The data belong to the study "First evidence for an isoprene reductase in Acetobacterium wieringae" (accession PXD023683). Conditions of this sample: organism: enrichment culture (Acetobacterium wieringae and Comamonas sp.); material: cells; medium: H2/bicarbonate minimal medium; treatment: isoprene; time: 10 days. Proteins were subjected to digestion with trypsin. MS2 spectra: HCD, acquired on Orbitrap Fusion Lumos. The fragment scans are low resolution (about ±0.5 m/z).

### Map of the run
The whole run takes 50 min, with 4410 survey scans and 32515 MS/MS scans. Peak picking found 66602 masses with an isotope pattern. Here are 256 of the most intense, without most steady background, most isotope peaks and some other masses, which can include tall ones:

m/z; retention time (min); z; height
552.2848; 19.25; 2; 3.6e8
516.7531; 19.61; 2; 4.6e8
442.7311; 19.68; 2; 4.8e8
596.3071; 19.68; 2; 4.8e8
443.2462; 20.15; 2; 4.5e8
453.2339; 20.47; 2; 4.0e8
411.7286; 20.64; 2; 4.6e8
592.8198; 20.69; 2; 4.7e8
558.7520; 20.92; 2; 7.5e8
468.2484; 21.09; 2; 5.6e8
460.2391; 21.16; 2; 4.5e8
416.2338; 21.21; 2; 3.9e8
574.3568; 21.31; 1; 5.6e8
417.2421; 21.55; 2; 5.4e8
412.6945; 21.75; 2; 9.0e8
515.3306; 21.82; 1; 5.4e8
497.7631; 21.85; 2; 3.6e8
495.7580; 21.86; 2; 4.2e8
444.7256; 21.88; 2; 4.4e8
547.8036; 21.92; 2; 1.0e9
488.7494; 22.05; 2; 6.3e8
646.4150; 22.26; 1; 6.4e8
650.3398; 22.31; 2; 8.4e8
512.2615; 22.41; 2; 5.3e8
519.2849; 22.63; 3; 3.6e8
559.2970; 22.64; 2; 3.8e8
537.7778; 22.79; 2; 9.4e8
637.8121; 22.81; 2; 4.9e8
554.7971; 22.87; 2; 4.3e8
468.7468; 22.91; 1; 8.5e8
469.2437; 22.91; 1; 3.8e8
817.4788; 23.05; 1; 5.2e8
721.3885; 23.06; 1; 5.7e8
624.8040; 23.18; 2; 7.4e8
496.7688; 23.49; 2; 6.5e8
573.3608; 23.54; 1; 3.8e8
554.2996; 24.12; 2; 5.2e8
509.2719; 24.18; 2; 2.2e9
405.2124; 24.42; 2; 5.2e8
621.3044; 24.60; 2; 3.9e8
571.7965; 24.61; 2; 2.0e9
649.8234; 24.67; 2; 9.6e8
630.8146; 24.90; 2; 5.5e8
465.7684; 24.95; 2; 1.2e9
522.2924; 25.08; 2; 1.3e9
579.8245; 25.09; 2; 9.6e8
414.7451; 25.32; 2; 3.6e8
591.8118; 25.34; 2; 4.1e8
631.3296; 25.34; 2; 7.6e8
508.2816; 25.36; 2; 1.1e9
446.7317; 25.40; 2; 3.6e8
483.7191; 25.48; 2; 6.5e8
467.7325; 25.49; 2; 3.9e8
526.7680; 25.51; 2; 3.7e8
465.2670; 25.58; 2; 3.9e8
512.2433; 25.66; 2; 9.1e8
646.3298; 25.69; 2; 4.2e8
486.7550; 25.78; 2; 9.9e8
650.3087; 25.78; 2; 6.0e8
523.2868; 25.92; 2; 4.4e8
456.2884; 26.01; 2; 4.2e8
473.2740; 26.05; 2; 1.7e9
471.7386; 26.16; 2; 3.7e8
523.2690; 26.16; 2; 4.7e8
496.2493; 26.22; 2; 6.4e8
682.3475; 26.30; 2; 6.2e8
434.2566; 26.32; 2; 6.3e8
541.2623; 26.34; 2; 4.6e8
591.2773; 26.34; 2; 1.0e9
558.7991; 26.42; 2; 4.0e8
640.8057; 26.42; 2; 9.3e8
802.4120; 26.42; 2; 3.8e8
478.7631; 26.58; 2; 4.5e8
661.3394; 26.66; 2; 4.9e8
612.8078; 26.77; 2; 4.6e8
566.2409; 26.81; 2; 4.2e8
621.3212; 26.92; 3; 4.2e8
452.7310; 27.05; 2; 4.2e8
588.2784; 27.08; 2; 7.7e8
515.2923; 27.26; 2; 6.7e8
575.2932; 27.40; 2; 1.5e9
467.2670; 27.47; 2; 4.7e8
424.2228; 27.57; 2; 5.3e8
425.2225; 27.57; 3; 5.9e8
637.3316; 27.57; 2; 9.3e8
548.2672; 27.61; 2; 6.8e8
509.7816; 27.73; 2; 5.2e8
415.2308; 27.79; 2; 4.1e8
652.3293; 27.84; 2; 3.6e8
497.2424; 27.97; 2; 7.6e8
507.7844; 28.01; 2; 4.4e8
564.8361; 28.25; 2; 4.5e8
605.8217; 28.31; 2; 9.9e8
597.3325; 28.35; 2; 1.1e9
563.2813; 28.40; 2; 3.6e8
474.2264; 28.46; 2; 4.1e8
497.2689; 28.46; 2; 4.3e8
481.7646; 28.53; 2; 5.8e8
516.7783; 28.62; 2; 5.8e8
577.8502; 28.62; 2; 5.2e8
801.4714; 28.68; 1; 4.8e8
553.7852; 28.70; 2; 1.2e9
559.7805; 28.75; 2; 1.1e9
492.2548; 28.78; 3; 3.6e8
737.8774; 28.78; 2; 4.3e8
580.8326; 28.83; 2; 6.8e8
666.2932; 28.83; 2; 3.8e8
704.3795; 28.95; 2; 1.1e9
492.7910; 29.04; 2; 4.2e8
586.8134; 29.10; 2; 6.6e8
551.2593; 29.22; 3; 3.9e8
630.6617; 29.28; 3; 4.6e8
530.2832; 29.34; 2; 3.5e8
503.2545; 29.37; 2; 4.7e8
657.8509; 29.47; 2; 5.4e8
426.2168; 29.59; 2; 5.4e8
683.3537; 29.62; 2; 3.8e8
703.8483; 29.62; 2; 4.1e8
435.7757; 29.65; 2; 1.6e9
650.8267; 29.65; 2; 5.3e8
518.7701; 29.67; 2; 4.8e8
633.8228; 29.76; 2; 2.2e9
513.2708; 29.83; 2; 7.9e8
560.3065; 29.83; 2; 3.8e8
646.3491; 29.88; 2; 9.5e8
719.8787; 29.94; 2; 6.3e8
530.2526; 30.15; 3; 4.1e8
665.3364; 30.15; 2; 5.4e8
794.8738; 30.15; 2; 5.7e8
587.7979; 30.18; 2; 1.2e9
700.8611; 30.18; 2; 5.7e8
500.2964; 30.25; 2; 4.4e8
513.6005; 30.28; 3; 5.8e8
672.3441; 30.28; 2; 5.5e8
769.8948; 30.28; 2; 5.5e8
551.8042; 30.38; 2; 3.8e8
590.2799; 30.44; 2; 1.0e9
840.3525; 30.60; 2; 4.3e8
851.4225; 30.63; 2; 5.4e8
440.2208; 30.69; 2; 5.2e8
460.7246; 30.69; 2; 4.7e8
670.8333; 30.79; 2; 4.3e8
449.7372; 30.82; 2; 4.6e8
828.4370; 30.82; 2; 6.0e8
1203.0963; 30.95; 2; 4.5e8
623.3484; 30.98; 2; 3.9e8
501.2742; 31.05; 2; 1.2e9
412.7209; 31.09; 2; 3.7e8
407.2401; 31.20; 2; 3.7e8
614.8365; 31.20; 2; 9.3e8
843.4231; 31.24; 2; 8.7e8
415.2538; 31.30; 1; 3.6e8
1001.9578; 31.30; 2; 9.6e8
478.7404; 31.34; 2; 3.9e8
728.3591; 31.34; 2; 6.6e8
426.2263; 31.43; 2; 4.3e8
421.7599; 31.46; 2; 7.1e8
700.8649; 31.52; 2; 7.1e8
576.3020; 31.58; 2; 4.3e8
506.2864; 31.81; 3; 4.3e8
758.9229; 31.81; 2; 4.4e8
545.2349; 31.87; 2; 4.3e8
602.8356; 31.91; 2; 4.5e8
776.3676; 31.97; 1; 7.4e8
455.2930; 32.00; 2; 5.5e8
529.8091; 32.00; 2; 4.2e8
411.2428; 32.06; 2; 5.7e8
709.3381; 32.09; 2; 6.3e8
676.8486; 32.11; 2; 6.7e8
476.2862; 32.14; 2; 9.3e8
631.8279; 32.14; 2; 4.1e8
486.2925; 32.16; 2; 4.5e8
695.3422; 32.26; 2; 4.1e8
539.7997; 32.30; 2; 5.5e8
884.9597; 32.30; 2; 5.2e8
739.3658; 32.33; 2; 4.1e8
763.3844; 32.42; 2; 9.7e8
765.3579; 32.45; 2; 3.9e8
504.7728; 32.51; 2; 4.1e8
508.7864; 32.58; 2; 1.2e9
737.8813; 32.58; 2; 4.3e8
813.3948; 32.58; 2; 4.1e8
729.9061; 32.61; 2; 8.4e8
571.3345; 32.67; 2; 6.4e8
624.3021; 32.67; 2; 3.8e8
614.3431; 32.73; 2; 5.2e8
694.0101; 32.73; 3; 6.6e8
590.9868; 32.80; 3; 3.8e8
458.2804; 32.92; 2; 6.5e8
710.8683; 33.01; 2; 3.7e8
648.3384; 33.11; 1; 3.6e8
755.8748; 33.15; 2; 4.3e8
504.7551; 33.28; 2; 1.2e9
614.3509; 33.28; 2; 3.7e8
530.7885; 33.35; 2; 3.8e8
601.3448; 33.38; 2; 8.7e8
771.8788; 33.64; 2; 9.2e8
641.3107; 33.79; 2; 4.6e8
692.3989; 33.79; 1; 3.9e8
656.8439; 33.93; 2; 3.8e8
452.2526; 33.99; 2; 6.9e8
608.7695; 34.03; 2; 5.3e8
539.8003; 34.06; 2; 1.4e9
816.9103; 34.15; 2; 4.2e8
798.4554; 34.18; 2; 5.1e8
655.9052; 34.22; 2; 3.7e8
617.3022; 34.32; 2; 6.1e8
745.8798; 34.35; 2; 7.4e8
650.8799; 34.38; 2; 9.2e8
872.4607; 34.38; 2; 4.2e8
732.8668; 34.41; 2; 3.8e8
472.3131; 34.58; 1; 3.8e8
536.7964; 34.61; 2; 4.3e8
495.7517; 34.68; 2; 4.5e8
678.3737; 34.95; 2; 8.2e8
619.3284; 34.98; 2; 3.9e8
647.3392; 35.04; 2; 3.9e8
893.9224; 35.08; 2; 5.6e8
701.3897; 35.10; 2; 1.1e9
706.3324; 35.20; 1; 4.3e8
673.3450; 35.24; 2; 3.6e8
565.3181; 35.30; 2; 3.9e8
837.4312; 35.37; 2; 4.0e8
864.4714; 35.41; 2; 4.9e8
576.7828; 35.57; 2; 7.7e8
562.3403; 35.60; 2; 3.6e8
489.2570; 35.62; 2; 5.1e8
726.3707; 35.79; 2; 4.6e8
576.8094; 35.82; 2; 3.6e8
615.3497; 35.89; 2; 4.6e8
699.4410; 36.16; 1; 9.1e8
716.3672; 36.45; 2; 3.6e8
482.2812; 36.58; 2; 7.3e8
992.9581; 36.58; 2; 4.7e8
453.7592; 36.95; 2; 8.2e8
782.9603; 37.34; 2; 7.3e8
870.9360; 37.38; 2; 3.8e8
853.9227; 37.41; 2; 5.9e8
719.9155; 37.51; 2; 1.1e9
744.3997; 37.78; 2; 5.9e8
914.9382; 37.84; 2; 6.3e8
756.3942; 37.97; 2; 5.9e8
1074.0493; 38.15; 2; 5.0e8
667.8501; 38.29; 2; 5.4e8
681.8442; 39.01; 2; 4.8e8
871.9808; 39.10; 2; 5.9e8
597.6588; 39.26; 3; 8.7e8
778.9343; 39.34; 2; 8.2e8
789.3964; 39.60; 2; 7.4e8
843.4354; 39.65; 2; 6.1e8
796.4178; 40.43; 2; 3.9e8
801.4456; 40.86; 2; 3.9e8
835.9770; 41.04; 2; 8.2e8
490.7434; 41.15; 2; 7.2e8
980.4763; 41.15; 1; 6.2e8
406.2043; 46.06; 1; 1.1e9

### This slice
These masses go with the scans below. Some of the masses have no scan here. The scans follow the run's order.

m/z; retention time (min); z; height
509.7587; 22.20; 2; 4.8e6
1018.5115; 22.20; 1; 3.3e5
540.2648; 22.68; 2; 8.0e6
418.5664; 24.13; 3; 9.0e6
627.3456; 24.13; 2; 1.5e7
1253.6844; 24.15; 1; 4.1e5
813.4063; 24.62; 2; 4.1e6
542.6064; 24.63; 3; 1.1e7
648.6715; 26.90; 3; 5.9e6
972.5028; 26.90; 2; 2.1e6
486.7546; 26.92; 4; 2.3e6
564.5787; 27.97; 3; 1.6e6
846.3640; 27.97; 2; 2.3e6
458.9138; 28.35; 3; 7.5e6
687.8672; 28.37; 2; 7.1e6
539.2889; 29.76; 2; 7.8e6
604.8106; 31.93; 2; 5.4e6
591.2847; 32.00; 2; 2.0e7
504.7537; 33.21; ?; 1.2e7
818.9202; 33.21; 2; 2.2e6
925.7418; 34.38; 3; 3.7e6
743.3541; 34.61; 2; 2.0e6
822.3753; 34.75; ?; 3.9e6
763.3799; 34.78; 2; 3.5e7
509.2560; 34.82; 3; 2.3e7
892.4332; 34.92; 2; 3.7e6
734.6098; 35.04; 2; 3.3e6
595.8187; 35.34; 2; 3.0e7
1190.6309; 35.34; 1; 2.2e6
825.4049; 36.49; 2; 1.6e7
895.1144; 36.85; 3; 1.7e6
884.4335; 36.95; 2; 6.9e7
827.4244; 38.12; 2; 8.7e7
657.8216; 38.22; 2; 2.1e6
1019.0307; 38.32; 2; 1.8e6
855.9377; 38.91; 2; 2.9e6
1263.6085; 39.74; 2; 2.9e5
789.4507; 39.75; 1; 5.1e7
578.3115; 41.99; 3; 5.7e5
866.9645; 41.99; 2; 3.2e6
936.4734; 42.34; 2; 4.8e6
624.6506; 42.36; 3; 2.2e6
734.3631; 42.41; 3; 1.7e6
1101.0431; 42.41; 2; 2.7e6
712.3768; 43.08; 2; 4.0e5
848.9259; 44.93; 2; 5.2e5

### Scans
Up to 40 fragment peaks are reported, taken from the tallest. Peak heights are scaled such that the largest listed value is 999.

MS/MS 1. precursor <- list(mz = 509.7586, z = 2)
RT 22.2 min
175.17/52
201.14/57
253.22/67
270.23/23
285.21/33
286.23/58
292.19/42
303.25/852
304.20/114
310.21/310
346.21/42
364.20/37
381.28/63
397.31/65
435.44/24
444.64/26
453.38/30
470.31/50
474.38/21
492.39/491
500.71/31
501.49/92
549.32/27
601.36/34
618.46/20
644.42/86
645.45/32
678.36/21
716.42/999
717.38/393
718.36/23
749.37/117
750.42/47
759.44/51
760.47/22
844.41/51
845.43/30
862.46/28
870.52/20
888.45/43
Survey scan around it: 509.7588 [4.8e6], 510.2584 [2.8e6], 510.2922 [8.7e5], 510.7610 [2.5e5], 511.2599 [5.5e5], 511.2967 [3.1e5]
Sequence: LRAEMDQR, probability 0.99
Marked peaks: {"y1": 175.17, "b2-17": 253.22, "b2": 270.23, "y2-18": 285.21, "y2-17": 286.23, "y2": 303.25, "b4": 470.31, "y4": 549.32, "b5": 601.36, "y5": 678.36, "b6": 716.42, "b6+i": 717.38, "y6": 749.37, "y6+i": 750.42, "b7": 844.41, "b7+i": 845.43, "y7-17": 888.45}

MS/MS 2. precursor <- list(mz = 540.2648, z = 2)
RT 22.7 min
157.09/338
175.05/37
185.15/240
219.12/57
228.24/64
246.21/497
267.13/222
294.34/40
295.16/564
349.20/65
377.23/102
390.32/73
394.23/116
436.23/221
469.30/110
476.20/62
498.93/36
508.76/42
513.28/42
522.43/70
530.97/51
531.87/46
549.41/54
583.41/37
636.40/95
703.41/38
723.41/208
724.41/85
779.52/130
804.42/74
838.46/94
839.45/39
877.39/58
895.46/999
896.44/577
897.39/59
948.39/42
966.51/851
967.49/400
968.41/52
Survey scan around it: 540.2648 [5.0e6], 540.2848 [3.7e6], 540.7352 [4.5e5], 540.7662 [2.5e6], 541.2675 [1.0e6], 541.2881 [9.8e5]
Sequence: IAGDSSISSDK, probability 0.99
Marked peaks: {"a2": 157.09, "b2": 185.15, "y3": 349.20, "y4": 436.23, "b6-18": 513.28, "y5": 549.41, "y6": 636.40, "a8": 703.41, "y7": 723.41, "y7+i": 724.41, "y8": 838.46, "y8+i": 839.45, "y9-18": 877.39, "y9": 895.46, "y9+i": 896.44, "y10-18": 948.39, "y10": 966.51, "y10+i": 967.49}

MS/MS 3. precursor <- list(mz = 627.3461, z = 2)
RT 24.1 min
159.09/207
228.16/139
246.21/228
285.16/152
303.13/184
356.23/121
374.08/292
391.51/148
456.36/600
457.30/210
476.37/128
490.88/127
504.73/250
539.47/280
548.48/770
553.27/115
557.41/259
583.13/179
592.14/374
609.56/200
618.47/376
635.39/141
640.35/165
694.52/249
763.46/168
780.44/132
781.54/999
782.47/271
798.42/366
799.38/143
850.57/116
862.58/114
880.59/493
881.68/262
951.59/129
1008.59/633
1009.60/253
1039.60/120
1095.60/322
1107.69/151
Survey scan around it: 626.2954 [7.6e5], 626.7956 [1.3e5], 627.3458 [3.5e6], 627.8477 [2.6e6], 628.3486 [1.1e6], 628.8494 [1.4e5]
Sequence: ASSGAVSHTPIVK, probability 0.99
Marked peaks: {"b2": 159.09, "b3-18 or y2-18": 228.16, "y2 or b3": 246.21, "b4-18": 285.16, "b4": 303.13, "b5-18": 356.23, "b5": 374.08, "y7(2+)": 391.51, "y4": 456.36, "y4+i": 457.30, "y9(2+)": 476.37, "y10(2+) or b11(2+)": 504.73, "y5-18 or y11-18(2+)": 539.47, "y11(2+)": 548.48, "y5": 557.41, "y12(2+)": 592.14, "parent-18(2+)": 618.47, "y6": 694.52, "y7-18": 763.46, "b9-18": 780.44, "y7": 781.54, "y7+i": 782.47, "b9": 798.42, "b9+i": 799.38, "y8-18": 862.58, "y8": 880.59, "y8+i": 881.68, "y9": 951.59, "y10": 1008.59, "y10+i": 1009.60, "y11": 1095.60, "b12": 1107.69}

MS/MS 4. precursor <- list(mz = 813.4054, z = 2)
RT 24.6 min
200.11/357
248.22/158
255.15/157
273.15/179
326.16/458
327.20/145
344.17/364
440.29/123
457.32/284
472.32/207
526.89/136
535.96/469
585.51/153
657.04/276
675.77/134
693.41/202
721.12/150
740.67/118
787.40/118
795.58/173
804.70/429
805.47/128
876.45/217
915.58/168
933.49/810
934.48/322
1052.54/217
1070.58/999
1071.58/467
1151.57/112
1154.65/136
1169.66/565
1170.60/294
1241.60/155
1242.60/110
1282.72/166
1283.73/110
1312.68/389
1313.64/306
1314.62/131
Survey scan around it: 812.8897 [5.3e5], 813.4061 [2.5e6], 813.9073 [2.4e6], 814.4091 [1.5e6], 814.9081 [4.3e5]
Sequence: ANSAIVHGGFAESHTK, probability 0.99
Marked peaks: {"y2": 248.22, "b3-18": 255.15, "b3": 273.15, "b4-18": 326.16, "b4": 344.17, "b5-17": 440.29, "b5": 457.32, "y4": 472.32, "y10-18(2+)": 526.89, "y10(2+)": 535.96, "y11(2+)": 585.51, "b7": 693.41, "y14(2+)": 721.12, "b15(2+)": 740.67, "parent-18(2+)": 804.70, "y8": 876.45, "y9-18": 915.58, "y9": 933.49, "y9+i": 934.48, "y10-18": 1052.54, "y10": 1070.58, "y10+i": 1071.58, "y11-18": 1151.57, "b12": 1154.65, "y11": 1169.66, "y11+i": 1170.60, "b13": 1241.60, "b13+i": 1242.60, "y12": 1282.72, "y12+i": 1283.73}

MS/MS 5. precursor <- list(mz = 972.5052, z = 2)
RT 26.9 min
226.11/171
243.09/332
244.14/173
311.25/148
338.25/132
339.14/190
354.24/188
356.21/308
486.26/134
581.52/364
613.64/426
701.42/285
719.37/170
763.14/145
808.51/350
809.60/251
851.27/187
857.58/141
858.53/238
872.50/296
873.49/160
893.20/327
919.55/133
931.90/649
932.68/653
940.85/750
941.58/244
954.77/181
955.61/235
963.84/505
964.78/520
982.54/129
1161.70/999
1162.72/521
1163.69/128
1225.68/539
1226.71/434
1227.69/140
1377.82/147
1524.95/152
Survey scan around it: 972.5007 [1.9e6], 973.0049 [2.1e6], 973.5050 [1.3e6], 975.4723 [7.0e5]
Sequence: QNIFTDPQKPM[Oxidation]RVEPK, probability 0.90
Marked peaks: {"b2-17 or y2-18": 226.11, "b2": 243.09, "b3-18": 338.25, "b3-17": 339.14, "b3": 356.21, "b4-17": 486.26, "y10(2+)": 613.64, "b6-18": 701.42, "b6": 719.37, "b14(2+) or y14(2+)": 851.27, "y7": 872.50, "y7+i": 873.49, "parent-18(2+)": 963.84, "y8-18": 982.54, "y10": 1225.68, "y10+i": 1226.71}

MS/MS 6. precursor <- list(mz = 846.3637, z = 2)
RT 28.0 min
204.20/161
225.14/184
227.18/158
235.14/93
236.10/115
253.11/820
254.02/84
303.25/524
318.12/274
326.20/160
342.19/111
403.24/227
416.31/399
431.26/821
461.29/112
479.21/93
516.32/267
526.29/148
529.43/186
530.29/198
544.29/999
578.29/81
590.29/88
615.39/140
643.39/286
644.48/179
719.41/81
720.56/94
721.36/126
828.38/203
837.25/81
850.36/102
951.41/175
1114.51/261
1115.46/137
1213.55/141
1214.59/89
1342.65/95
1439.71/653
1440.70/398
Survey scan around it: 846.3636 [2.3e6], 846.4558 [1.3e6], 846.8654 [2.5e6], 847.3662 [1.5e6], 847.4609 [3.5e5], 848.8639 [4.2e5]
Sequence: DHPEVYTEMEENAK, probability 0.99
Marked peaks: {"a2": 225.14, "b2-18": 235.14, "b2-17": 236.10, "b2": 253.11, "y4": 461.29, "b4": 479.21, "b5": 578.29, "y5": 590.29, "y12(2+)": 720.56, "y6": 721.36, "parent-18(2+)": 837.25, "y7": 850.36, "y8": 951.41, "y9": 1114.51, "y9+i": 1115.46, "y10": 1213.55, "y10+i": 1214.59, "y11": 1342.65, "y12": 1439.71, "y12+i": 1440.70}

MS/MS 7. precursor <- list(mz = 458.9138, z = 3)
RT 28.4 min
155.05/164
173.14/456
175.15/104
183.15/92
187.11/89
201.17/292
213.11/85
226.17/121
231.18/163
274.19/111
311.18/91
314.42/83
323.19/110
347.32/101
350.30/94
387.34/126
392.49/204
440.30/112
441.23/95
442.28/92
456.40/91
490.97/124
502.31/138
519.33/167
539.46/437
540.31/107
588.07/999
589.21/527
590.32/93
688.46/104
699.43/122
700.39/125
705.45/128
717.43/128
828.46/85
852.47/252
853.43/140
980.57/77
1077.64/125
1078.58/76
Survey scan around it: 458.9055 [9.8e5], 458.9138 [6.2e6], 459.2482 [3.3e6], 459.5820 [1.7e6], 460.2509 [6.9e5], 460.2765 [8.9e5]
Sequence: AEPPKFSVGDTVK, probability 0.99
Marked peaks: {"a2": 173.14, "b2-18": 183.15, "b2": 201.17, "y3": 347.32, "y11(3+)": 392.49, "y9(2+)": 490.97, "y5-17": 502.31, "y5": 519.33, "y10(2+)": 539.46, "y11(2+)": 588.07, "y7": 705.45, "y8": 852.47, "y8+i": 853.43, "y9": 980.57, "y10": 1077.64, "y10+i": 1078.58}

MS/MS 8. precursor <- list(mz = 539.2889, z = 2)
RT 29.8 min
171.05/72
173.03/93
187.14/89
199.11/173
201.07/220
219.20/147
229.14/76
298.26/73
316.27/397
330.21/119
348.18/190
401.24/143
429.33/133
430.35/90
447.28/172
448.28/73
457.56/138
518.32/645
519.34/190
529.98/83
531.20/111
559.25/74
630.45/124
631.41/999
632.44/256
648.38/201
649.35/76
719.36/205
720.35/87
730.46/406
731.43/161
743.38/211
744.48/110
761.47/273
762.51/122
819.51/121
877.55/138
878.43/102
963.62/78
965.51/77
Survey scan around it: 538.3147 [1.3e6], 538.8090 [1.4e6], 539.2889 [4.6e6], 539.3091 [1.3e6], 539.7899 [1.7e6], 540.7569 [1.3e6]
Sequence: EAFVIAQSGR, probability 0.99
Marked peaks: {"a2": 173.03, "b2": 201.07, "y6(2+)": 316.27, "b3-18": 330.21, "b3": 348.18, "b4-18 or y4-18": 429.33, "y4 or b4": 447.28, "y5": 518.32, "y5+i": 519.34, "y6": 631.41, "y6+i": 632.44, "y7": 730.46, "y7+i": 731.43, "y8": 877.55}

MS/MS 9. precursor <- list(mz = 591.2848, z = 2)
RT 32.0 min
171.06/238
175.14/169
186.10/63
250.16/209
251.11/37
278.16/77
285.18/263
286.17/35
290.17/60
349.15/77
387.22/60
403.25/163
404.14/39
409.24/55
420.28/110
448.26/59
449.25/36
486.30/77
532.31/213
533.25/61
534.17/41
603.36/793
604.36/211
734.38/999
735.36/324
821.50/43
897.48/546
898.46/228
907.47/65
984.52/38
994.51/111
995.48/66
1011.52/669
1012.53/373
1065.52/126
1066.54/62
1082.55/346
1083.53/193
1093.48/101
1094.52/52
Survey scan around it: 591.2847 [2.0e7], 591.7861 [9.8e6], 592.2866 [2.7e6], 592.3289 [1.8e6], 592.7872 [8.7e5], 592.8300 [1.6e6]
Sequence: VANYMAELDR, probability 0.99
Marked peaks: {"b2": 171.06, "y1": 175.14, "b3": 285.18, "y2": 290.17, "y3": 403.25, "y3+i": 404.14, "a4": 420.28, "b4": 448.26, "y4": 532.31, "y4+i": 533.25, "y5": 603.36, "y5+i": 604.36, "y6": 734.38, "y6+i": 735.36, "y7": 897.48, "y7+i": 898.46, "y8-17": 994.51, "y8-17+i": 995.48, "y8": 1011.52, "y8+i": 1012.53, "y9-17": 1065.52, "y9-17+i": 1066.54, "y9": 1082.55, "y9+i": 1083.53}

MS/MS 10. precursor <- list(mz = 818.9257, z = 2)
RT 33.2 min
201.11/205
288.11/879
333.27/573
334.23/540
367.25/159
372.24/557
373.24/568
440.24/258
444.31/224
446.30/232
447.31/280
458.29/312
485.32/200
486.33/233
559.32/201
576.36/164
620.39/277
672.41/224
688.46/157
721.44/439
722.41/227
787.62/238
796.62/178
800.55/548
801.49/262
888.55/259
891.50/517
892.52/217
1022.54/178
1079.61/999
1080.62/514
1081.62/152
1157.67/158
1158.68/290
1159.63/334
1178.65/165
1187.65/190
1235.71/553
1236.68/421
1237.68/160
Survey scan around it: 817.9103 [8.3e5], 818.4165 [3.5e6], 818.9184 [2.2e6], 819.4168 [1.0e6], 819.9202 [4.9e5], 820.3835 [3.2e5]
Sequence: TADIGVGMGITGTDVTK via the M+1 peak, probability 0.90
Marked peaks: {"b3": 288.11, "a4": 373.24, "b5-18": 440.24, "y4-18": 444.31, "y9(2+)": 446.30, "b5": 458.29, "y6": 620.39, "y7": 721.44, "y7+i": 722.41, "y9": 891.50, "y9+i": 892.52, "y10": 1022.54, "y11": 1079.61, "y11+i": 1080.62, "y12": 1178.65, "y13": 1235.71, "y13+i": 1236.68}

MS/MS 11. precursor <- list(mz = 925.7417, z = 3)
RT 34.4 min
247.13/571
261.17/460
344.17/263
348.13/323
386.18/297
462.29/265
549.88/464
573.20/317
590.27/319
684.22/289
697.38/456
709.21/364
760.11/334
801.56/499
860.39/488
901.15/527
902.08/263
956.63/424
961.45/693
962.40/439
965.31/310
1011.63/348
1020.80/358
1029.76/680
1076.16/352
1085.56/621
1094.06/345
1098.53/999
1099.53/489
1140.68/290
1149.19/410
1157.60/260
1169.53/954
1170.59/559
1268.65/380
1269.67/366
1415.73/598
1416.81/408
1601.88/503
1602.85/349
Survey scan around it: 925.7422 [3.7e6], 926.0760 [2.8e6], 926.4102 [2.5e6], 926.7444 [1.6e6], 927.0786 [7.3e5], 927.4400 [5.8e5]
Sequence: MDTNQQEQAQWFVAHTYSGYENK, probability 0.99
Marked peaks: {"b2": 247.13, "y2": 261.17, "b3": 348.13, "b4": 462.29, "y9(2+)": 549.88, "b5-17": 573.20, "b5": 590.27, "y6": 697.38, "y13(2+)": 801.56, "y7": 860.39, "y15(2+)": 901.15, "y8": 961.45, "y8+i": 962.40, "y16(2+)": 965.31, "y17(2+)": 1029.76, "y9": 1098.53, "y9+i": 1099.53, "y19(2+)": 1157.60, "y10": 1169.53, "y10+i": 1170.59, "y11": 1268.65, "y11+i": 1269.67, "y12": 1415.73, "y12+i": 1416.81, "y13": 1601.88, "y13+i": 1602.85}

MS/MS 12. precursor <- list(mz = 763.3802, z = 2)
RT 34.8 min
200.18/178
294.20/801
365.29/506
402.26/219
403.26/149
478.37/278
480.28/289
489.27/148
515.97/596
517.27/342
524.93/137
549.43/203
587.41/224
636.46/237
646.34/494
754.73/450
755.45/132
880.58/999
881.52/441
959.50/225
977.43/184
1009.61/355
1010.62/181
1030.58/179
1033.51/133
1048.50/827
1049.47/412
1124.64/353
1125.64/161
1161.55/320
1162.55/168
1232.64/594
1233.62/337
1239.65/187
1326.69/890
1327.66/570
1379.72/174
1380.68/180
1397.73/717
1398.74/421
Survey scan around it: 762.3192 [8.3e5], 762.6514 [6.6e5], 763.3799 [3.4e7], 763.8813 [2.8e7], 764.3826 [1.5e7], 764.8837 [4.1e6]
Sequence: KASDDEPFSALAFK, probability 0.99
Marked peaks: {"b2": 200.18, "y2": 294.20, "y3": 365.29, "b4": 402.26, "y4": 478.37, "b9-18(2+)": 480.28, "a5": 489.27, "b5": 517.27, "b10(2+)": 524.93, "y5": 549.43, "y6": 636.46, "b6": 646.34, "parent-18(2+)": 754.73, "y8": 880.58, "y8+i": 881.52, "b9-18": 959.50, "b9": 977.43, "y9": 1009.61, "y9+i": 1010.62, "b10-18": 1030.58, "b10": 1048.50, "b10+i": 1049.47, "y10": 1124.64, "y10+i": 1125.64, "b11": 1161.55, "b11+i": 1162.55, "b12": 1232.64, "b12+i": 1233.62, "y11": 1239.65, "y12": 1326.69, "y12+i": 1327.66, "b13": 1379.72, "y13-17": 1380.68, "y13": 1397.73, "y13+i": 1398.74}

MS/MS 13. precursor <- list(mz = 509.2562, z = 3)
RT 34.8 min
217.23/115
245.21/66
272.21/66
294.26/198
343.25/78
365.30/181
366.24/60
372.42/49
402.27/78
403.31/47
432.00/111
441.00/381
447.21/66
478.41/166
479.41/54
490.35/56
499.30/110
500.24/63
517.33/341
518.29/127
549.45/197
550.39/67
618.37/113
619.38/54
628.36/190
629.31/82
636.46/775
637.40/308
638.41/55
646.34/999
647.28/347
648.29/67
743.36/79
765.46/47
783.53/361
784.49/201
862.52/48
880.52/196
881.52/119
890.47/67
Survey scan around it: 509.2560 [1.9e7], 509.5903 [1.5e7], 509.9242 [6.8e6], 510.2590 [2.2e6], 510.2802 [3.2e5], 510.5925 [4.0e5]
Same neutral mass as scan 12, in a different charge state and at about the same time. Shared peaks include that scan's b5, b6, y2, y3, y4, y5, y6 and y8.
Sequence: KASDDEPFSALAFK, probability 0.99
Marked peaks: {"y2": 294.26, "y3": 365.30, "y3+i": 366.24, "b7(2+)": 372.42, "b4": 402.27, "y8-18(2+)": 432.00, "y8(2+)": 441.00, "y4": 478.41, "y4+i": 479.41, "b5-18": 499.30, "b5": 517.33, "b5+i": 518.29, "y5": 549.45, "y5+i": 550.39, "a6 or y6-18": 618.37, "b6-18": 628.36, "y6": 636.46, "y6+i": 637.40, "b6": 646.34, "b6+i": 647.28, "b7": 743.36, "y7-18": 765.46, "y7": 783.53, "y7+i": 784.49, "y8": 880.52, "y8+i": 881.52, "b8": 890.47}

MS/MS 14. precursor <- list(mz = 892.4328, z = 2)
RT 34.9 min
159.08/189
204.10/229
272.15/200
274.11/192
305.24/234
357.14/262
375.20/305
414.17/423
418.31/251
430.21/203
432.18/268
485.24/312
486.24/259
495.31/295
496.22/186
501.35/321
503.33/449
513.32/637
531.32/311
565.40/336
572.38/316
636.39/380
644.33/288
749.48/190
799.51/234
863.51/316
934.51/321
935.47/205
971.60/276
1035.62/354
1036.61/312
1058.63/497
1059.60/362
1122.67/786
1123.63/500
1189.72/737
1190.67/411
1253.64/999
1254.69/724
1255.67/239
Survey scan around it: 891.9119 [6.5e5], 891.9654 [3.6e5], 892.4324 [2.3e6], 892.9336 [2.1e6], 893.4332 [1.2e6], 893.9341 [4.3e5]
Sequence: TGTDGVMSTANLAM[Oxidation]LTGK, probability 0.99
Marked peaks: {"b2": 159.08, "y2": 204.10, "y3": 305.24, "b4-18": 357.14, "b4": 375.20, "b5-18": 414.17, "y4": 418.31, "b5": 432.18, "a6": 503.33, "b6-18": 513.32, "b6": 531.32, "y5": 565.40, "y6": 636.39, "b7-18": 644.33, "y7": 749.48, "y8": 863.51, "y9": 934.51, "y9+i": 935.47, "y10": 1035.62, "y11": 1122.67, "y11+i": 1123.63, "y12": 1253.64, "y12+i": 1254.69}

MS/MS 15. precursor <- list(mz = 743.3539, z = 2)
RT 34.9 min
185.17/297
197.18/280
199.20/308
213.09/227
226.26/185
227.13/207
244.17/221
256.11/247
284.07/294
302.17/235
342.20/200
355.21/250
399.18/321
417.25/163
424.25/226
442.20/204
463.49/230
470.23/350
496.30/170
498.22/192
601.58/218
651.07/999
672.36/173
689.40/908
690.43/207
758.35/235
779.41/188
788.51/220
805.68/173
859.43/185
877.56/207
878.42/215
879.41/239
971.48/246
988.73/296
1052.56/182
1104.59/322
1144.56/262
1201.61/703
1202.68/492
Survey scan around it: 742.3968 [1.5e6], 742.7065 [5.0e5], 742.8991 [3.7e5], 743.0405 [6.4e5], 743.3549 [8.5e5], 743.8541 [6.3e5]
Sequence: DPEGVEAVPETNTK, probability 0.99
Marked peaks: {"a2": 185.17, "b2": 213.09, "b3": 342.20, "b4": 399.18, "y4": 463.49, "a5": 470.23, "b5": 498.22, "y6-17": 672.36, "y6": 689.40, "y6+i": 690.43, "b8-18": 779.41, "y7": 788.51, "y8": 859.43, "y9-17": 971.48, "y11": 1144.56}

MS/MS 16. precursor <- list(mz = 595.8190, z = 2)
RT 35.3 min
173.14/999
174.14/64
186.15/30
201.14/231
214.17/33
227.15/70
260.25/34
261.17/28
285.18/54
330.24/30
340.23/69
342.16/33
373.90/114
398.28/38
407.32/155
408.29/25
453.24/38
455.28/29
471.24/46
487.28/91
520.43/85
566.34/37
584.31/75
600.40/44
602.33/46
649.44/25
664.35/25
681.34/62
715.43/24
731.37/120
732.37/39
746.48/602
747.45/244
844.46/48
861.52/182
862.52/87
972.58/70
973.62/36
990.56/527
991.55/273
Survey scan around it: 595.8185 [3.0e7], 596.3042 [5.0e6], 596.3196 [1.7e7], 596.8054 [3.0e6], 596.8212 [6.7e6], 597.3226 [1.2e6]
Sequence: SIEDPEIFIK, probability 0.99
Marked peaks: {"a2": 173.14, "b2": 201.14, "y2": 260.25, "b3": 330.24, "y6(2+)": 373.90, "y3": 407.32, "y3+i": 408.29, "y4": 520.43, "y5": 649.44, "y6": 746.48, "y6+i": 747.45, "y7-17": 844.46, "y7": 861.52, "y7+i": 862.52, "y8-18": 972.58, "y8": 990.56, "y8+i": 991.55}

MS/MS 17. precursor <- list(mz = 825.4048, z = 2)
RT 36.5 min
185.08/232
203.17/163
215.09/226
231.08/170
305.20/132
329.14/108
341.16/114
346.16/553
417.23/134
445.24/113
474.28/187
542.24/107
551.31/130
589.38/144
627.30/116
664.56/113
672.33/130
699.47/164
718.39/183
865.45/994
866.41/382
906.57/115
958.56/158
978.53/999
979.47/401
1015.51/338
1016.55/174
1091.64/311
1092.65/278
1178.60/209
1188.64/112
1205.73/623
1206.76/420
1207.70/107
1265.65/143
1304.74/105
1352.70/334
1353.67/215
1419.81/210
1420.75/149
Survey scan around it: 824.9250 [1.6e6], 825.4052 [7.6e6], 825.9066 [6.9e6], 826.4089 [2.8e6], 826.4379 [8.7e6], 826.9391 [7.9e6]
Sequence: TEDVNLIFEDEAVR, probability 0.99
Marked peaks: {"a2": 203.17, "b2": 231.08, "b3-17": 329.14, "b3": 346.16, "a4": 417.23, "b4": 445.24, "y4": 474.28, "b5-17": 542.24, "y5": 589.38, "b6": 672.33, "y6": 718.39, "y7": 865.45, "y7+i": 866.41, "y8": 978.53, "y8+i": 979.47, "y9": 1091.64, "y10-17": 1188.64, "y10": 1205.73, "y10+i": 1206.76, "y11": 1304.74, "y12": 1419.81, "y12+i": 1420.75}

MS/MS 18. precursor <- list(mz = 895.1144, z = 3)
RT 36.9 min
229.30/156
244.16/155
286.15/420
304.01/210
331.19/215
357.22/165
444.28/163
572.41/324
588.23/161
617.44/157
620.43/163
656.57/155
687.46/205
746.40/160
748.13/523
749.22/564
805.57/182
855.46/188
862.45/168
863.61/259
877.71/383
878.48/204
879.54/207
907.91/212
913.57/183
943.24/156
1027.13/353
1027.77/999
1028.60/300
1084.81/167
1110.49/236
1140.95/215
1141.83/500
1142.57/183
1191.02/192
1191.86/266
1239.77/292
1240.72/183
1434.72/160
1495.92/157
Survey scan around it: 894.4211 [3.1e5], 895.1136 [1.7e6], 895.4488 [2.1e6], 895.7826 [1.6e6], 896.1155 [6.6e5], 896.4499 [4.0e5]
Sequence: ATMVNNPAASEYDKYDLIDGAIAIK, probability 0.99
Marked peaks: {"b3-18": 286.15, "b3": 304.01, "y3": 331.19, "y4": 444.28, "y6": 572.41, "y7": 687.46, "y16(2+)": 907.91, "y9": 913.57, "y17(2+)": 943.24, "y19(2+)": 1027.13, "y10": 1028.60, "y21(2+)": 1140.95, "y22(2+)": 1191.02, "y11": 1191.86, "y13": 1434.72}

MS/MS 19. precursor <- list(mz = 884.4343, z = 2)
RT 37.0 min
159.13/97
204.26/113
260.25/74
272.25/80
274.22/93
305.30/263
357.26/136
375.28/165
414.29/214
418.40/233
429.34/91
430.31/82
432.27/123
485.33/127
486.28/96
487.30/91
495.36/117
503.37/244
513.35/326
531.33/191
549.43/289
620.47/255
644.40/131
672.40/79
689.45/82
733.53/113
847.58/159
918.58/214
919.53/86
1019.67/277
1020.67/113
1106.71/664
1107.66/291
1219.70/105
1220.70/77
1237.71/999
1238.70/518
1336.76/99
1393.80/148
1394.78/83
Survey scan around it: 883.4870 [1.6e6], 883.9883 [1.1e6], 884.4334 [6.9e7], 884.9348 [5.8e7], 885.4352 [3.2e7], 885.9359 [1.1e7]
Relative to scan 14, the neutral mass is about 16.00 Da lighter. The peaks in common include scan 14's b2, b4, b5, b6, y2, y3 and y4. Shifted by that mass: scan 14's y5 to 549.43, y6 to 620.47, y7 to 733.53, y8 to 847.58, y9 to 918.58.
Sequence: TGTDGVMSTANLAMLTGK, probability 0.99
Marked peaks: {"b2": 159.13, "y2": 204.26, "b3": 260.25, "y3": 305.30, "b4-18": 357.26, "b4": 375.28, "b5-18": 414.29, "y4": 418.40, "b5": 432.27, "a6": 503.37, "b6-18": 513.35, "b6": 531.33, "y5": 549.43, "y6": 620.47, "b7-18": 644.40, "y7": 733.53, "y8": 847.58, "y9": 918.58, "y9+i": 919.53, "y10": 1019.67, "y10+i": 1020.67, "y11": 1106.71, "y11+i": 1107.66, "b13": 1219.70, "y12": 1237.71, "y12+i": 1238.70, "y13": 1336.76, "y14": 1393.80, "y14+i": 1394.78}

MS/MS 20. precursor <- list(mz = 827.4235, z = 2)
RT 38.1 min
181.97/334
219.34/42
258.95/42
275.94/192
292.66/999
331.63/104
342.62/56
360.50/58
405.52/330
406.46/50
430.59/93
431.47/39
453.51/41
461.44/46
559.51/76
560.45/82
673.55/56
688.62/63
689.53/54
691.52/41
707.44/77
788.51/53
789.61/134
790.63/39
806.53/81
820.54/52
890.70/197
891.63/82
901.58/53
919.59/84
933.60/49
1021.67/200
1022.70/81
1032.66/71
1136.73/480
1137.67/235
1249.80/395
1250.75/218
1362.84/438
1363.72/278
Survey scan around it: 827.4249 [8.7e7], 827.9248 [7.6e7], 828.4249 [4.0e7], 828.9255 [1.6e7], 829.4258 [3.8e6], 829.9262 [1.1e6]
Sequence: YQLLDMTTEEVLAK, probability 0.99
Marked peaks: {"b3": 405.52, "b3+i": 406.46, "y4": 430.59, "y5": 559.51, "y6": 688.62, "y7": 789.61, "y7+i": 790.63, "y8": 890.70, "y8+i": 891.63, "y9": 1021.67, "y9+i": 1022.70, "y10": 1136.73, "y10+i": 1137.67, "y11": 1249.80, "y11+i": 1250.75, "y12": 1362.84, "y12+i": 1363.72}

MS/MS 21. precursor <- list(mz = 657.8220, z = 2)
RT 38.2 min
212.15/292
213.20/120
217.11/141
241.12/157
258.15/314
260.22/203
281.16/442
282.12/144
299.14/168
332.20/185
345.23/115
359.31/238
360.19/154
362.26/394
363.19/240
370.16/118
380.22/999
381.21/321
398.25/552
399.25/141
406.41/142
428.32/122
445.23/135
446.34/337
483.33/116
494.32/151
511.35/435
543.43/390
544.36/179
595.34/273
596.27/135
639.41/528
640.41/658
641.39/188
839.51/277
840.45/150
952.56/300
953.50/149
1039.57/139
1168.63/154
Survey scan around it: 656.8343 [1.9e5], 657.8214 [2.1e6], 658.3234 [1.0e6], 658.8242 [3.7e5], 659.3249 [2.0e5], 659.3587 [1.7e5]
Sequence: FGFKDPFLSEQ, probability 0.80; or something unlisted, probability 0.20
Marked peaks: {"y2-18": 258.15, "y3-18": 345.23, "y3": 363.19, "b5": 595.34, "b5+i": 596.27, "b7": 839.51, "b7+i": 840.45, "b8": 952.56, "b8+i": 953.50, "b9": 1039.57, "b10": 1168.63}

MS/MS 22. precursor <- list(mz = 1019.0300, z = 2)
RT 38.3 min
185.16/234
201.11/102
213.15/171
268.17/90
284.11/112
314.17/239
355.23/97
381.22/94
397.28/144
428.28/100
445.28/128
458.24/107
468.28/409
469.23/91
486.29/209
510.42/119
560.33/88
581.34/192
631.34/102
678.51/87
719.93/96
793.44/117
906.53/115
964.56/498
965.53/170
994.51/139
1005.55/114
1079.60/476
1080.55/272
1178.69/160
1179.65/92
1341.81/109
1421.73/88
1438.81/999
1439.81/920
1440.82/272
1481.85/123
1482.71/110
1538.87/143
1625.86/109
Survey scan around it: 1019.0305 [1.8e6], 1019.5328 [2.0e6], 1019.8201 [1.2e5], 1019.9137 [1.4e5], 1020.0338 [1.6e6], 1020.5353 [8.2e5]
Sequence: ALEATLPYVN[Deamidated]GYLADQGLK, probability 0.95
Marked peaks: {"b2": 185.16, "b3": 314.17, "y4-17": 428.28, "y4": 445.28, "a5": 458.24, "b5-18": 468.28, "b5-18+i": 469.23, "b5": 486.29, "y5": 560.33, "b6-18": 581.34, "y6": 631.34, "b7-18": 678.51, "y13(2+)": 719.93, "y9": 964.56, "y9+i": 965.53, "y10": 1079.60, "y10+i": 1080.55, "y11": 1178.69, "y11+i": 1179.65, "y12": 1341.81, "y13-17": 1421.73, "y13": 1438.81, "y13+i": 1439.81}

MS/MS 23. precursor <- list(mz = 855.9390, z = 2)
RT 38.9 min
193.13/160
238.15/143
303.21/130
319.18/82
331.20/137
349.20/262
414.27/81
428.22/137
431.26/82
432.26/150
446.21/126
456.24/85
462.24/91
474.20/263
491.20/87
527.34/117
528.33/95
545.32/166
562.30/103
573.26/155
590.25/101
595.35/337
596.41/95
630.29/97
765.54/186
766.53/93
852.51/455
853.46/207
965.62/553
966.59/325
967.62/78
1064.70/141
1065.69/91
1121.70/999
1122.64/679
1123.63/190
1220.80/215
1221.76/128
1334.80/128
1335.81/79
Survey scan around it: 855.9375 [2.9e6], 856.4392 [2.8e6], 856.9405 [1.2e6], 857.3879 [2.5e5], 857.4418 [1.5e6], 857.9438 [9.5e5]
Sequence: GDGFNVGVISGIYEGVK, probability 0.99
Marked peaks: {"y3": 303.21, "a4": 349.20, "y4-18": 414.27, "y4": 432.26, "b5-17": 474.20, "b5": 491.20, "a6": 562.30, "b6-17": 573.26, "b6": 590.25, "y5": 595.35, "y5+i": 596.41, "b7-17": 630.29, "y7": 765.54, "y7+i": 766.53, "y8": 852.51, "y8+i": 853.46, "y9": 965.62, "y9+i": 966.59, "y10": 1064.70, "y10+i": 1065.69, "y11": 1121.70, "y11+i": 1122.64, "y12": 1220.80, "y12+i": 1221.76, "y13": 1334.80, "y13+i": 1335.81}

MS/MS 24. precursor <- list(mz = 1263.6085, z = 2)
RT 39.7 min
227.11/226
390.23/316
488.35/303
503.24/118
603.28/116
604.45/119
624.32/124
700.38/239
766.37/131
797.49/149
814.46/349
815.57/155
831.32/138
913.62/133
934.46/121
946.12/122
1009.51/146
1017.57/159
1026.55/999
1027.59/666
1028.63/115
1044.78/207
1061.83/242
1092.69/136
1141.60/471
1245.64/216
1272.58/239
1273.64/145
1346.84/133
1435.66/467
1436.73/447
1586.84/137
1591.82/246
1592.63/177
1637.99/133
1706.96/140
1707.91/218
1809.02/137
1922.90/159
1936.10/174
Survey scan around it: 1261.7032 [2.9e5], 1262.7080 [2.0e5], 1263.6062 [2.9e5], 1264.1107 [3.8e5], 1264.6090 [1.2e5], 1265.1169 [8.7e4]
Sequence: LIYLTDTDGVYMDPDNPDSIIR, probability 0.99
Marked peaks: {"b2": 227.11, "b3": 390.23, "y4": 488.35, "b4": 503.24, "y5": 603.28, "b5": 604.45, "y6": 700.38, "y7-17": 797.49, "y7": 814.46, "y7+i": 815.57, "y9-17": 1009.51, "y9": 1026.55, "y9+i": 1027.59, "y10": 1141.60, "y11": 1272.58, "y11+i": 1273.64, "y12": 1435.66, "y12+i": 1436.73, "y14": 1591.82, "y14+i": 1592.63, "y15": 1706.96, "y17": 1922.90}

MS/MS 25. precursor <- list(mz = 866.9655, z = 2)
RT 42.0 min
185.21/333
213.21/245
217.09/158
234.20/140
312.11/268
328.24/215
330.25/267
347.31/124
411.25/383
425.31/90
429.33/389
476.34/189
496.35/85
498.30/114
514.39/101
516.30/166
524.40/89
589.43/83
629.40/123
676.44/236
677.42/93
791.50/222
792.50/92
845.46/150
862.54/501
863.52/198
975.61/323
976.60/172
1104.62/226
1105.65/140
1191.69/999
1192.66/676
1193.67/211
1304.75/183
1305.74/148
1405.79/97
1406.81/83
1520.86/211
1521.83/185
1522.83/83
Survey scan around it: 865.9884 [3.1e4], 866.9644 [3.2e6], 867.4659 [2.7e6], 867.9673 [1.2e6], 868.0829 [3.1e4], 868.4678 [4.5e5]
Sequence: VLDTISEIADSLEISK, probability 0.99
Marked peaks: {"a2": 185.21, "b2": 213.21, "y2-17": 217.09, "y2": 234.20, "b3": 328.24, "y3-17": 330.25, "y3": 347.31, "b4-18": 411.25, "b4": 429.33, "y4": 476.34, "a5": 514.39, "b5-18": 524.40, "y5": 589.43, "b6": 629.40, "y6": 676.44, "y6+i": 677.42, "y7": 791.50, "y7+i": 792.50, "y8-17": 845.46, "y8": 862.54, "y8+i": 863.52, "y9": 975.61, "y9+i": 976.60, "y10": 1104.62, "y10+i": 1105.65, "y11": 1191.69, "y11+i": 1192.66, "y12": 1304.75, "y12+i": 1305.74, "y13": 1405.79, "y13+i": 1406.81, "y14": 1520.86, "y14+i": 1521.83}

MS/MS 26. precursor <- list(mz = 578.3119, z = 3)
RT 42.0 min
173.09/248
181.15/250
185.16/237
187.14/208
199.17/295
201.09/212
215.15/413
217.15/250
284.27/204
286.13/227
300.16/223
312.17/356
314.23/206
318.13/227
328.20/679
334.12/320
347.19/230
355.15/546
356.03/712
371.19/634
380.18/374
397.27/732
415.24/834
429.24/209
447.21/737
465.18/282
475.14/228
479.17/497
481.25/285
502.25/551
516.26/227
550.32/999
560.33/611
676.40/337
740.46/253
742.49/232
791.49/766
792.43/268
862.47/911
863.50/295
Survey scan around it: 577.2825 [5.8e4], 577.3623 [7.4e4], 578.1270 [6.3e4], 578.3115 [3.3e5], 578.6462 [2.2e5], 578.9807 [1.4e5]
Same neutral mass as scan 25, in a different charge state and at about the same time. The peaks in common include scan 25's b3, b4, y3, y6, y7 and y8.
Sequence: VLDTISEIADSLEISK, probability 0.90
Marked peaks: {"a2": 185.16, "y2-17": 217.15, "a3": 300.16, "b3": 328.20, "y3": 347.19, "b4": 429.24, "y6": 676.40, "b7-18": 740.46, "y7": 791.49, "y7+i": 792.43, "y8": 862.47, "y8+i": 863.50}

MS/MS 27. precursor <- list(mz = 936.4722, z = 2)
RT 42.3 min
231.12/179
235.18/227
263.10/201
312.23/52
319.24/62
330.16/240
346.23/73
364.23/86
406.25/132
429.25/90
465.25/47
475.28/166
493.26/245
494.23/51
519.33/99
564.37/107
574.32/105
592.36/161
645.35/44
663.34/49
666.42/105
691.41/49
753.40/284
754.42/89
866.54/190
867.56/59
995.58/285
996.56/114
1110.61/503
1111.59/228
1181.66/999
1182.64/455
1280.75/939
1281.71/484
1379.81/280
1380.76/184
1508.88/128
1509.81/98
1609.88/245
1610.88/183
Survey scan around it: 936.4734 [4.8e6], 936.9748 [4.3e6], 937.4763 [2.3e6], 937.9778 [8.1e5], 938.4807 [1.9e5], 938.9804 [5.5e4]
Sequence: YVTEVVADEISFLSSGR, probability 0.99
Marked peaks: {"a2": 235.18, "b2": 263.10, "y3": 319.24, "b3-18": 346.23, "b3": 364.23, "y4": 406.25, "a4": 465.25, "b4-18": 475.28, "b4": 493.26, "b4+i": 494.23, "y5": 519.33, "a5": 564.37, "b5-18": 574.32, "b5": 592.36, "a6": 663.34, "y6": 666.42, "b6": 691.41, "y7": 753.40, "y7+i": 754.42, "y8": 866.54, "y8+i": 867.56, "y9": 995.58, "y9+i": 996.56, "y10": 1110.61, "y10+i": 1111.59, "y11": 1181.66, "y11+i": 1182.64, "y12": 1280.75, "y12+i": 1281.71, "y13": 1379.81, "y13+i": 1380.76, "y14": 1508.88, "y14+i": 1509.81, "y15": 1609.88, "y15+i": 1610.88}

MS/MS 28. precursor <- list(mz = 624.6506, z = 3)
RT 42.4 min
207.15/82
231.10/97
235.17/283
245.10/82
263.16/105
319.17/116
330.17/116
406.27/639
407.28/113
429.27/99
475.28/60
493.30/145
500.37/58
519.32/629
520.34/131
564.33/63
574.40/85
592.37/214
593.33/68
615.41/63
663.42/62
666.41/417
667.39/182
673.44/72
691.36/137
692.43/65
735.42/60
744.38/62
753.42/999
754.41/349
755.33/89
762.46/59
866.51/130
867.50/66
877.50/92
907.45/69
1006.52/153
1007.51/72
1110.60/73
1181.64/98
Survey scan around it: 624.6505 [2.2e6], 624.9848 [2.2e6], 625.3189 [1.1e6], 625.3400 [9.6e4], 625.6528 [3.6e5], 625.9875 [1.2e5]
The same neutral mass as scan 27, at another charge and at about the same time. Shared peaks include scan 27's y3, y4, y5, y6, y7, y8, y10 and y11.
Sequence: YVTEVVADEISFLSSGR, probability 0.99
Marked peaks: {"a2": 235.17, "b2-18": 245.10, "b2": 263.16, "y3": 319.17, "y4": 406.27, "y4+i": 407.28, "b4-18": 475.28, "b4": 493.30, "y5": 519.32, "y5+i": 520.34, "a5": 564.33, "b5-18": 574.40, "b5": 592.37, "b5+i": 593.33, "a6": 663.42, "y6": 666.41, "y6+i": 667.39, "b6-18": 673.44, "b6": 691.36, "b6+i": 692.43, "y7-18": 735.42, "b7-18": 744.38, "y7": 753.42, "y7+i": 754.41, "b7": 762.46, "y8": 866.51, "y8+i": 867.50, "b8": 877.50, "b9": 1006.52, "b9+i": 1007.51, "y10": 1110.60, "y11": 1181.64}

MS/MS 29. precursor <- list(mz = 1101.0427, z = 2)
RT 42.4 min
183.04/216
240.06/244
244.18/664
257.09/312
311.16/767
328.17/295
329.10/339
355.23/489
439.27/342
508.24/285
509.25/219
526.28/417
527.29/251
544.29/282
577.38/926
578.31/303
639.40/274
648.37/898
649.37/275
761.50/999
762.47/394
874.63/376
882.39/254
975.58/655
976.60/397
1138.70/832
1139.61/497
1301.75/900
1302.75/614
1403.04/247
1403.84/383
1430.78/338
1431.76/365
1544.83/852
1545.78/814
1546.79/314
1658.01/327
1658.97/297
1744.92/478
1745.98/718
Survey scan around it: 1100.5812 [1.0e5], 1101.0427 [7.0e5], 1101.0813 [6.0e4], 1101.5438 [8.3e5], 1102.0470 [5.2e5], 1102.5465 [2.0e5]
Sequence: EAQQSLNEYYTILAGFEPK, probability 0.99
Marked peaks: {"b2-18": 183.04, "y2": 244.18, "b3-18": 311.16, "b3": 329.10, "y3-18": 355.23, "b4-18": 439.27, "b5-18": 526.28, "b5": 544.29, "y5": 577.38, "y5+i": 578.31, "b6-18": 639.40, "y6": 648.37, "y6+i": 649.37, "y7": 761.50, "y7+i": 762.47, "y8": 874.63, "b8-18": 882.39, "y9": 975.58, "y9+i": 976.60, "y10": 1138.70, "y10+i": 1139.61, "y11": 1301.75, "y11+i": 1302.75, "y12": 1430.78, "y12+i": 1431.76, "y13": 1544.83, "y13+i": 1545.78, "y14": 1658.01, "y14+i": 1658.97, "y15": 1744.92}

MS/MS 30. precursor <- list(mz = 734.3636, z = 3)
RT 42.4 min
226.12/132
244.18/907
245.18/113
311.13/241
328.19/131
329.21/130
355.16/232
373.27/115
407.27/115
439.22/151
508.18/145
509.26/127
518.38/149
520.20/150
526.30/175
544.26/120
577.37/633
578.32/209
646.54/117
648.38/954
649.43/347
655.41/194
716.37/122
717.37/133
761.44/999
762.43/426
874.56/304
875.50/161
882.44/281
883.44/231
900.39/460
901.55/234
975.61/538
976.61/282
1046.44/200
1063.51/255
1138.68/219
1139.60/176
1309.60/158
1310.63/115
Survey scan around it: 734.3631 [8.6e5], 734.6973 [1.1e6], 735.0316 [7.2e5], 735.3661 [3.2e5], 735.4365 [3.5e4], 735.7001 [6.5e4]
Same neutral mass as scan 29, at another charge and at about the same time. The peaks in common include that scan's b5, y2, y5, y6, y7, y8, y9 and y10.
Sequence: EAQQSLNEYYTILAGFEPK, probability 0.99
Marked peaks: {"y2-18": 226.12, "y2": 244.18, "b3-18": 311.13, "y3-18": 355.16, "y3": 373.27, "b4-18": 439.22, "y4": 520.20, "b5-18": 526.30, "b5": 544.26, "y5": 577.37, "y5+i": 578.32, "y6": 648.38, "y6+i": 649.43, "b11-18(2+)": 655.41, "y7": 761.44, "y7+i": 762.43, "y8": 874.56, "y8+i": 875.50, "b8-18": 882.44, "b8": 900.39, "b8+i": 901.55, "y9": 975.61, "y9+i": 976.61, "b9-17": 1046.44, "b9": 1063.51, "y10": 1138.68, "y10+i": 1139.60, "b11-18": 1309.60, "b11-18+i": 1310.63}

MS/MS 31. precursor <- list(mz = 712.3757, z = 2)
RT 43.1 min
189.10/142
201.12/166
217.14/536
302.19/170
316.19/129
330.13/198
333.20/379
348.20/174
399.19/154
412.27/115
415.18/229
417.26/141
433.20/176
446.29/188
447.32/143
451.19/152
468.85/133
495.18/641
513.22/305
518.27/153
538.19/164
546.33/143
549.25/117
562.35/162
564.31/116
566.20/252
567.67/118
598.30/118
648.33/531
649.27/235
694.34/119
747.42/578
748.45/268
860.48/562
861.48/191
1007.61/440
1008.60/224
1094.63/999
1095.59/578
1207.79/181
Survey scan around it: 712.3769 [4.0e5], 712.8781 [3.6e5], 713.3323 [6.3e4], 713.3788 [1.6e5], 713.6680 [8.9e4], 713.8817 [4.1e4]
Sequence: TDISFIVSDIWK, probability 0.99
Marked peaks: {"a2": 189.10, "b2": 217.14, "a3": 302.19, "y2-17": 316.19, "b3": 330.13, "y2": 333.20, "b4-18": 399.19, "b4": 417.26, "y3": 446.29, "b5-18": 546.33, "b5": 564.31, "y5": 648.33, "y5+i": 649.27, "y6": 747.42, "y6+i": 748.45, "y7": 860.48, "y7+i": 861.48, "y8": 1007.61, "y8+i": 1008.60, "y9": 1094.63, "y9+i": 1095.59, "y10": 1207.79}

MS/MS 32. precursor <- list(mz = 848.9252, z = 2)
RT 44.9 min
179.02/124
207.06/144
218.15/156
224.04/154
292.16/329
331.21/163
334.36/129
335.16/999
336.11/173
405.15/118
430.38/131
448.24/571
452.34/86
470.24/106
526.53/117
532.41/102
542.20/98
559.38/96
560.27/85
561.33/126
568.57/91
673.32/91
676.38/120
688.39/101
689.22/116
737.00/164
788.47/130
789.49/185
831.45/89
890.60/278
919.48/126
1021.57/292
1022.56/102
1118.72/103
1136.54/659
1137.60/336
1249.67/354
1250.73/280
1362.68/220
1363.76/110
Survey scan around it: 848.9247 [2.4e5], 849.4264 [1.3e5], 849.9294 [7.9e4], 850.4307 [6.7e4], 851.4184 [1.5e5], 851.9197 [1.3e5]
Relative to scan 20, the neutral mass is about 43.00 Da heavier. Recurring here: scan 20's y5, y6, y7, y8, y9, y10, y11 and y12. Shifted by that mass: scan 20's b3 to 448.24.
Sequence: [Carbamyl]-YQLLDMTTEEVLAK, probability 0.90
Marked peaks: {"a1": 179.02, "b1": 207.06, "y2": 218.15, "y3": 331.21, "b2": 335.16, "y4": 430.38, "b3": 448.24, "y5": 559.38, "b4": 561.33, "b5": 676.38, "y6": 688.39, "y13-18(2+)": 737.00, "y7": 789.49, "y8": 890.60, "y9": 1021.57, "y9+i": 1022.56, "y10": 1136.54, "y10+i": 1137.60, "y11": 1249.67, "y11+i": 1250.73, "y12": 1362.68, "y12+i": 1363.76}

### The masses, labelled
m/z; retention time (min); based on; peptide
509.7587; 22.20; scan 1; LRAEMDQR
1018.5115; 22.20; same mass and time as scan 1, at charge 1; LRAEMDQR
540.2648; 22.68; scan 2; IAGDSSISSDK
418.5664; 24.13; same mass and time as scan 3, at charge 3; ASSGAVSHTPIVK
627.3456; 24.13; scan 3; ASSGAVSHTPIVK
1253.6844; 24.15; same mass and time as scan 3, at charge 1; ASSGAVSHTPIVK
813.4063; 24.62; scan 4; ANSAIVHGGFAESHTK
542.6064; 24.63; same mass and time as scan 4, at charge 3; ANSAIVHGGFAESHTK
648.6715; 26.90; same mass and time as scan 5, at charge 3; QNIFTDPQKPM[Oxidation]RVEPK
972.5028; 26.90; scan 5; QNIFTDPQKPM[Oxidation]RVEPK
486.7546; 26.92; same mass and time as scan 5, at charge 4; QNIFTDPQKPM[Oxidation]RVEPK
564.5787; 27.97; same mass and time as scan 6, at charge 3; DHPEVYTEMEENAK
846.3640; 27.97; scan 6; DHPEVYTEMEENAK
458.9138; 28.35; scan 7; AEPPKFSVGDTVK
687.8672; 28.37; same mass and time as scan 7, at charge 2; AEPPKFSVGDTVK
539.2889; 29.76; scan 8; EAFVIAQSGR
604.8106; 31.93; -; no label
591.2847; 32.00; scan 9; VANYMAELDR
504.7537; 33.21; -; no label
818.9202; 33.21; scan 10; TADIGVGMGITGTDVTK via the M+1 peak
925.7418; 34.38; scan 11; MDTNQQEQAQWFVAHTYSGYENK
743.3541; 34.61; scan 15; DPEGVEAVPETNTK
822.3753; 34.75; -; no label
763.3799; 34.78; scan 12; KASDDEPFSALAFK
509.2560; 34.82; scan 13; KASDDEPFSALAFK
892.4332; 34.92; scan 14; TGTDGVMSTANLAM[Oxidation]LTGK
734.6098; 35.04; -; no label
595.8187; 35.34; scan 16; SIEDPEIFIK
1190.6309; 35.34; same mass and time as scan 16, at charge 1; SIEDPEIFIK
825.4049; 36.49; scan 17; TEDVNLIFEDEAVR
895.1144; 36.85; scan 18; ATMVNNPAASEYDKYDLIDGAIAIK
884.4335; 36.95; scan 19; TGTDGVMSTANLAMLTGK
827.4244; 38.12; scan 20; YQLLDMTTEEVLAK
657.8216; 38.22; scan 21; FGFKDPFLSEQ (uncertain)
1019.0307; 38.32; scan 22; ALEATLPYVN[Deamidated]GYLADQGLK
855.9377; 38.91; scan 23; GDGFNVGVISGIYEGVK
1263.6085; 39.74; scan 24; LIYLTDTDGVYMDPDNPDSIIR
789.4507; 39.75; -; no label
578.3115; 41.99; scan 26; VLDTISEIADSLEISK
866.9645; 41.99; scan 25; VLDTISEIADSLEISK
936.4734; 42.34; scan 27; YVTEVVADEISFLSSGR
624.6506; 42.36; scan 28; YVTEVVADEISFLSSGR
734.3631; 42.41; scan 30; EAQQSLNEYYTILAGFEPK
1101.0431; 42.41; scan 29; EAQQSLNEYYTILAGFEPK
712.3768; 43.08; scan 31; TDISFIVSDIWK
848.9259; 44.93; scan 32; [Carbamyl]-YQLLDMTTEEVLAK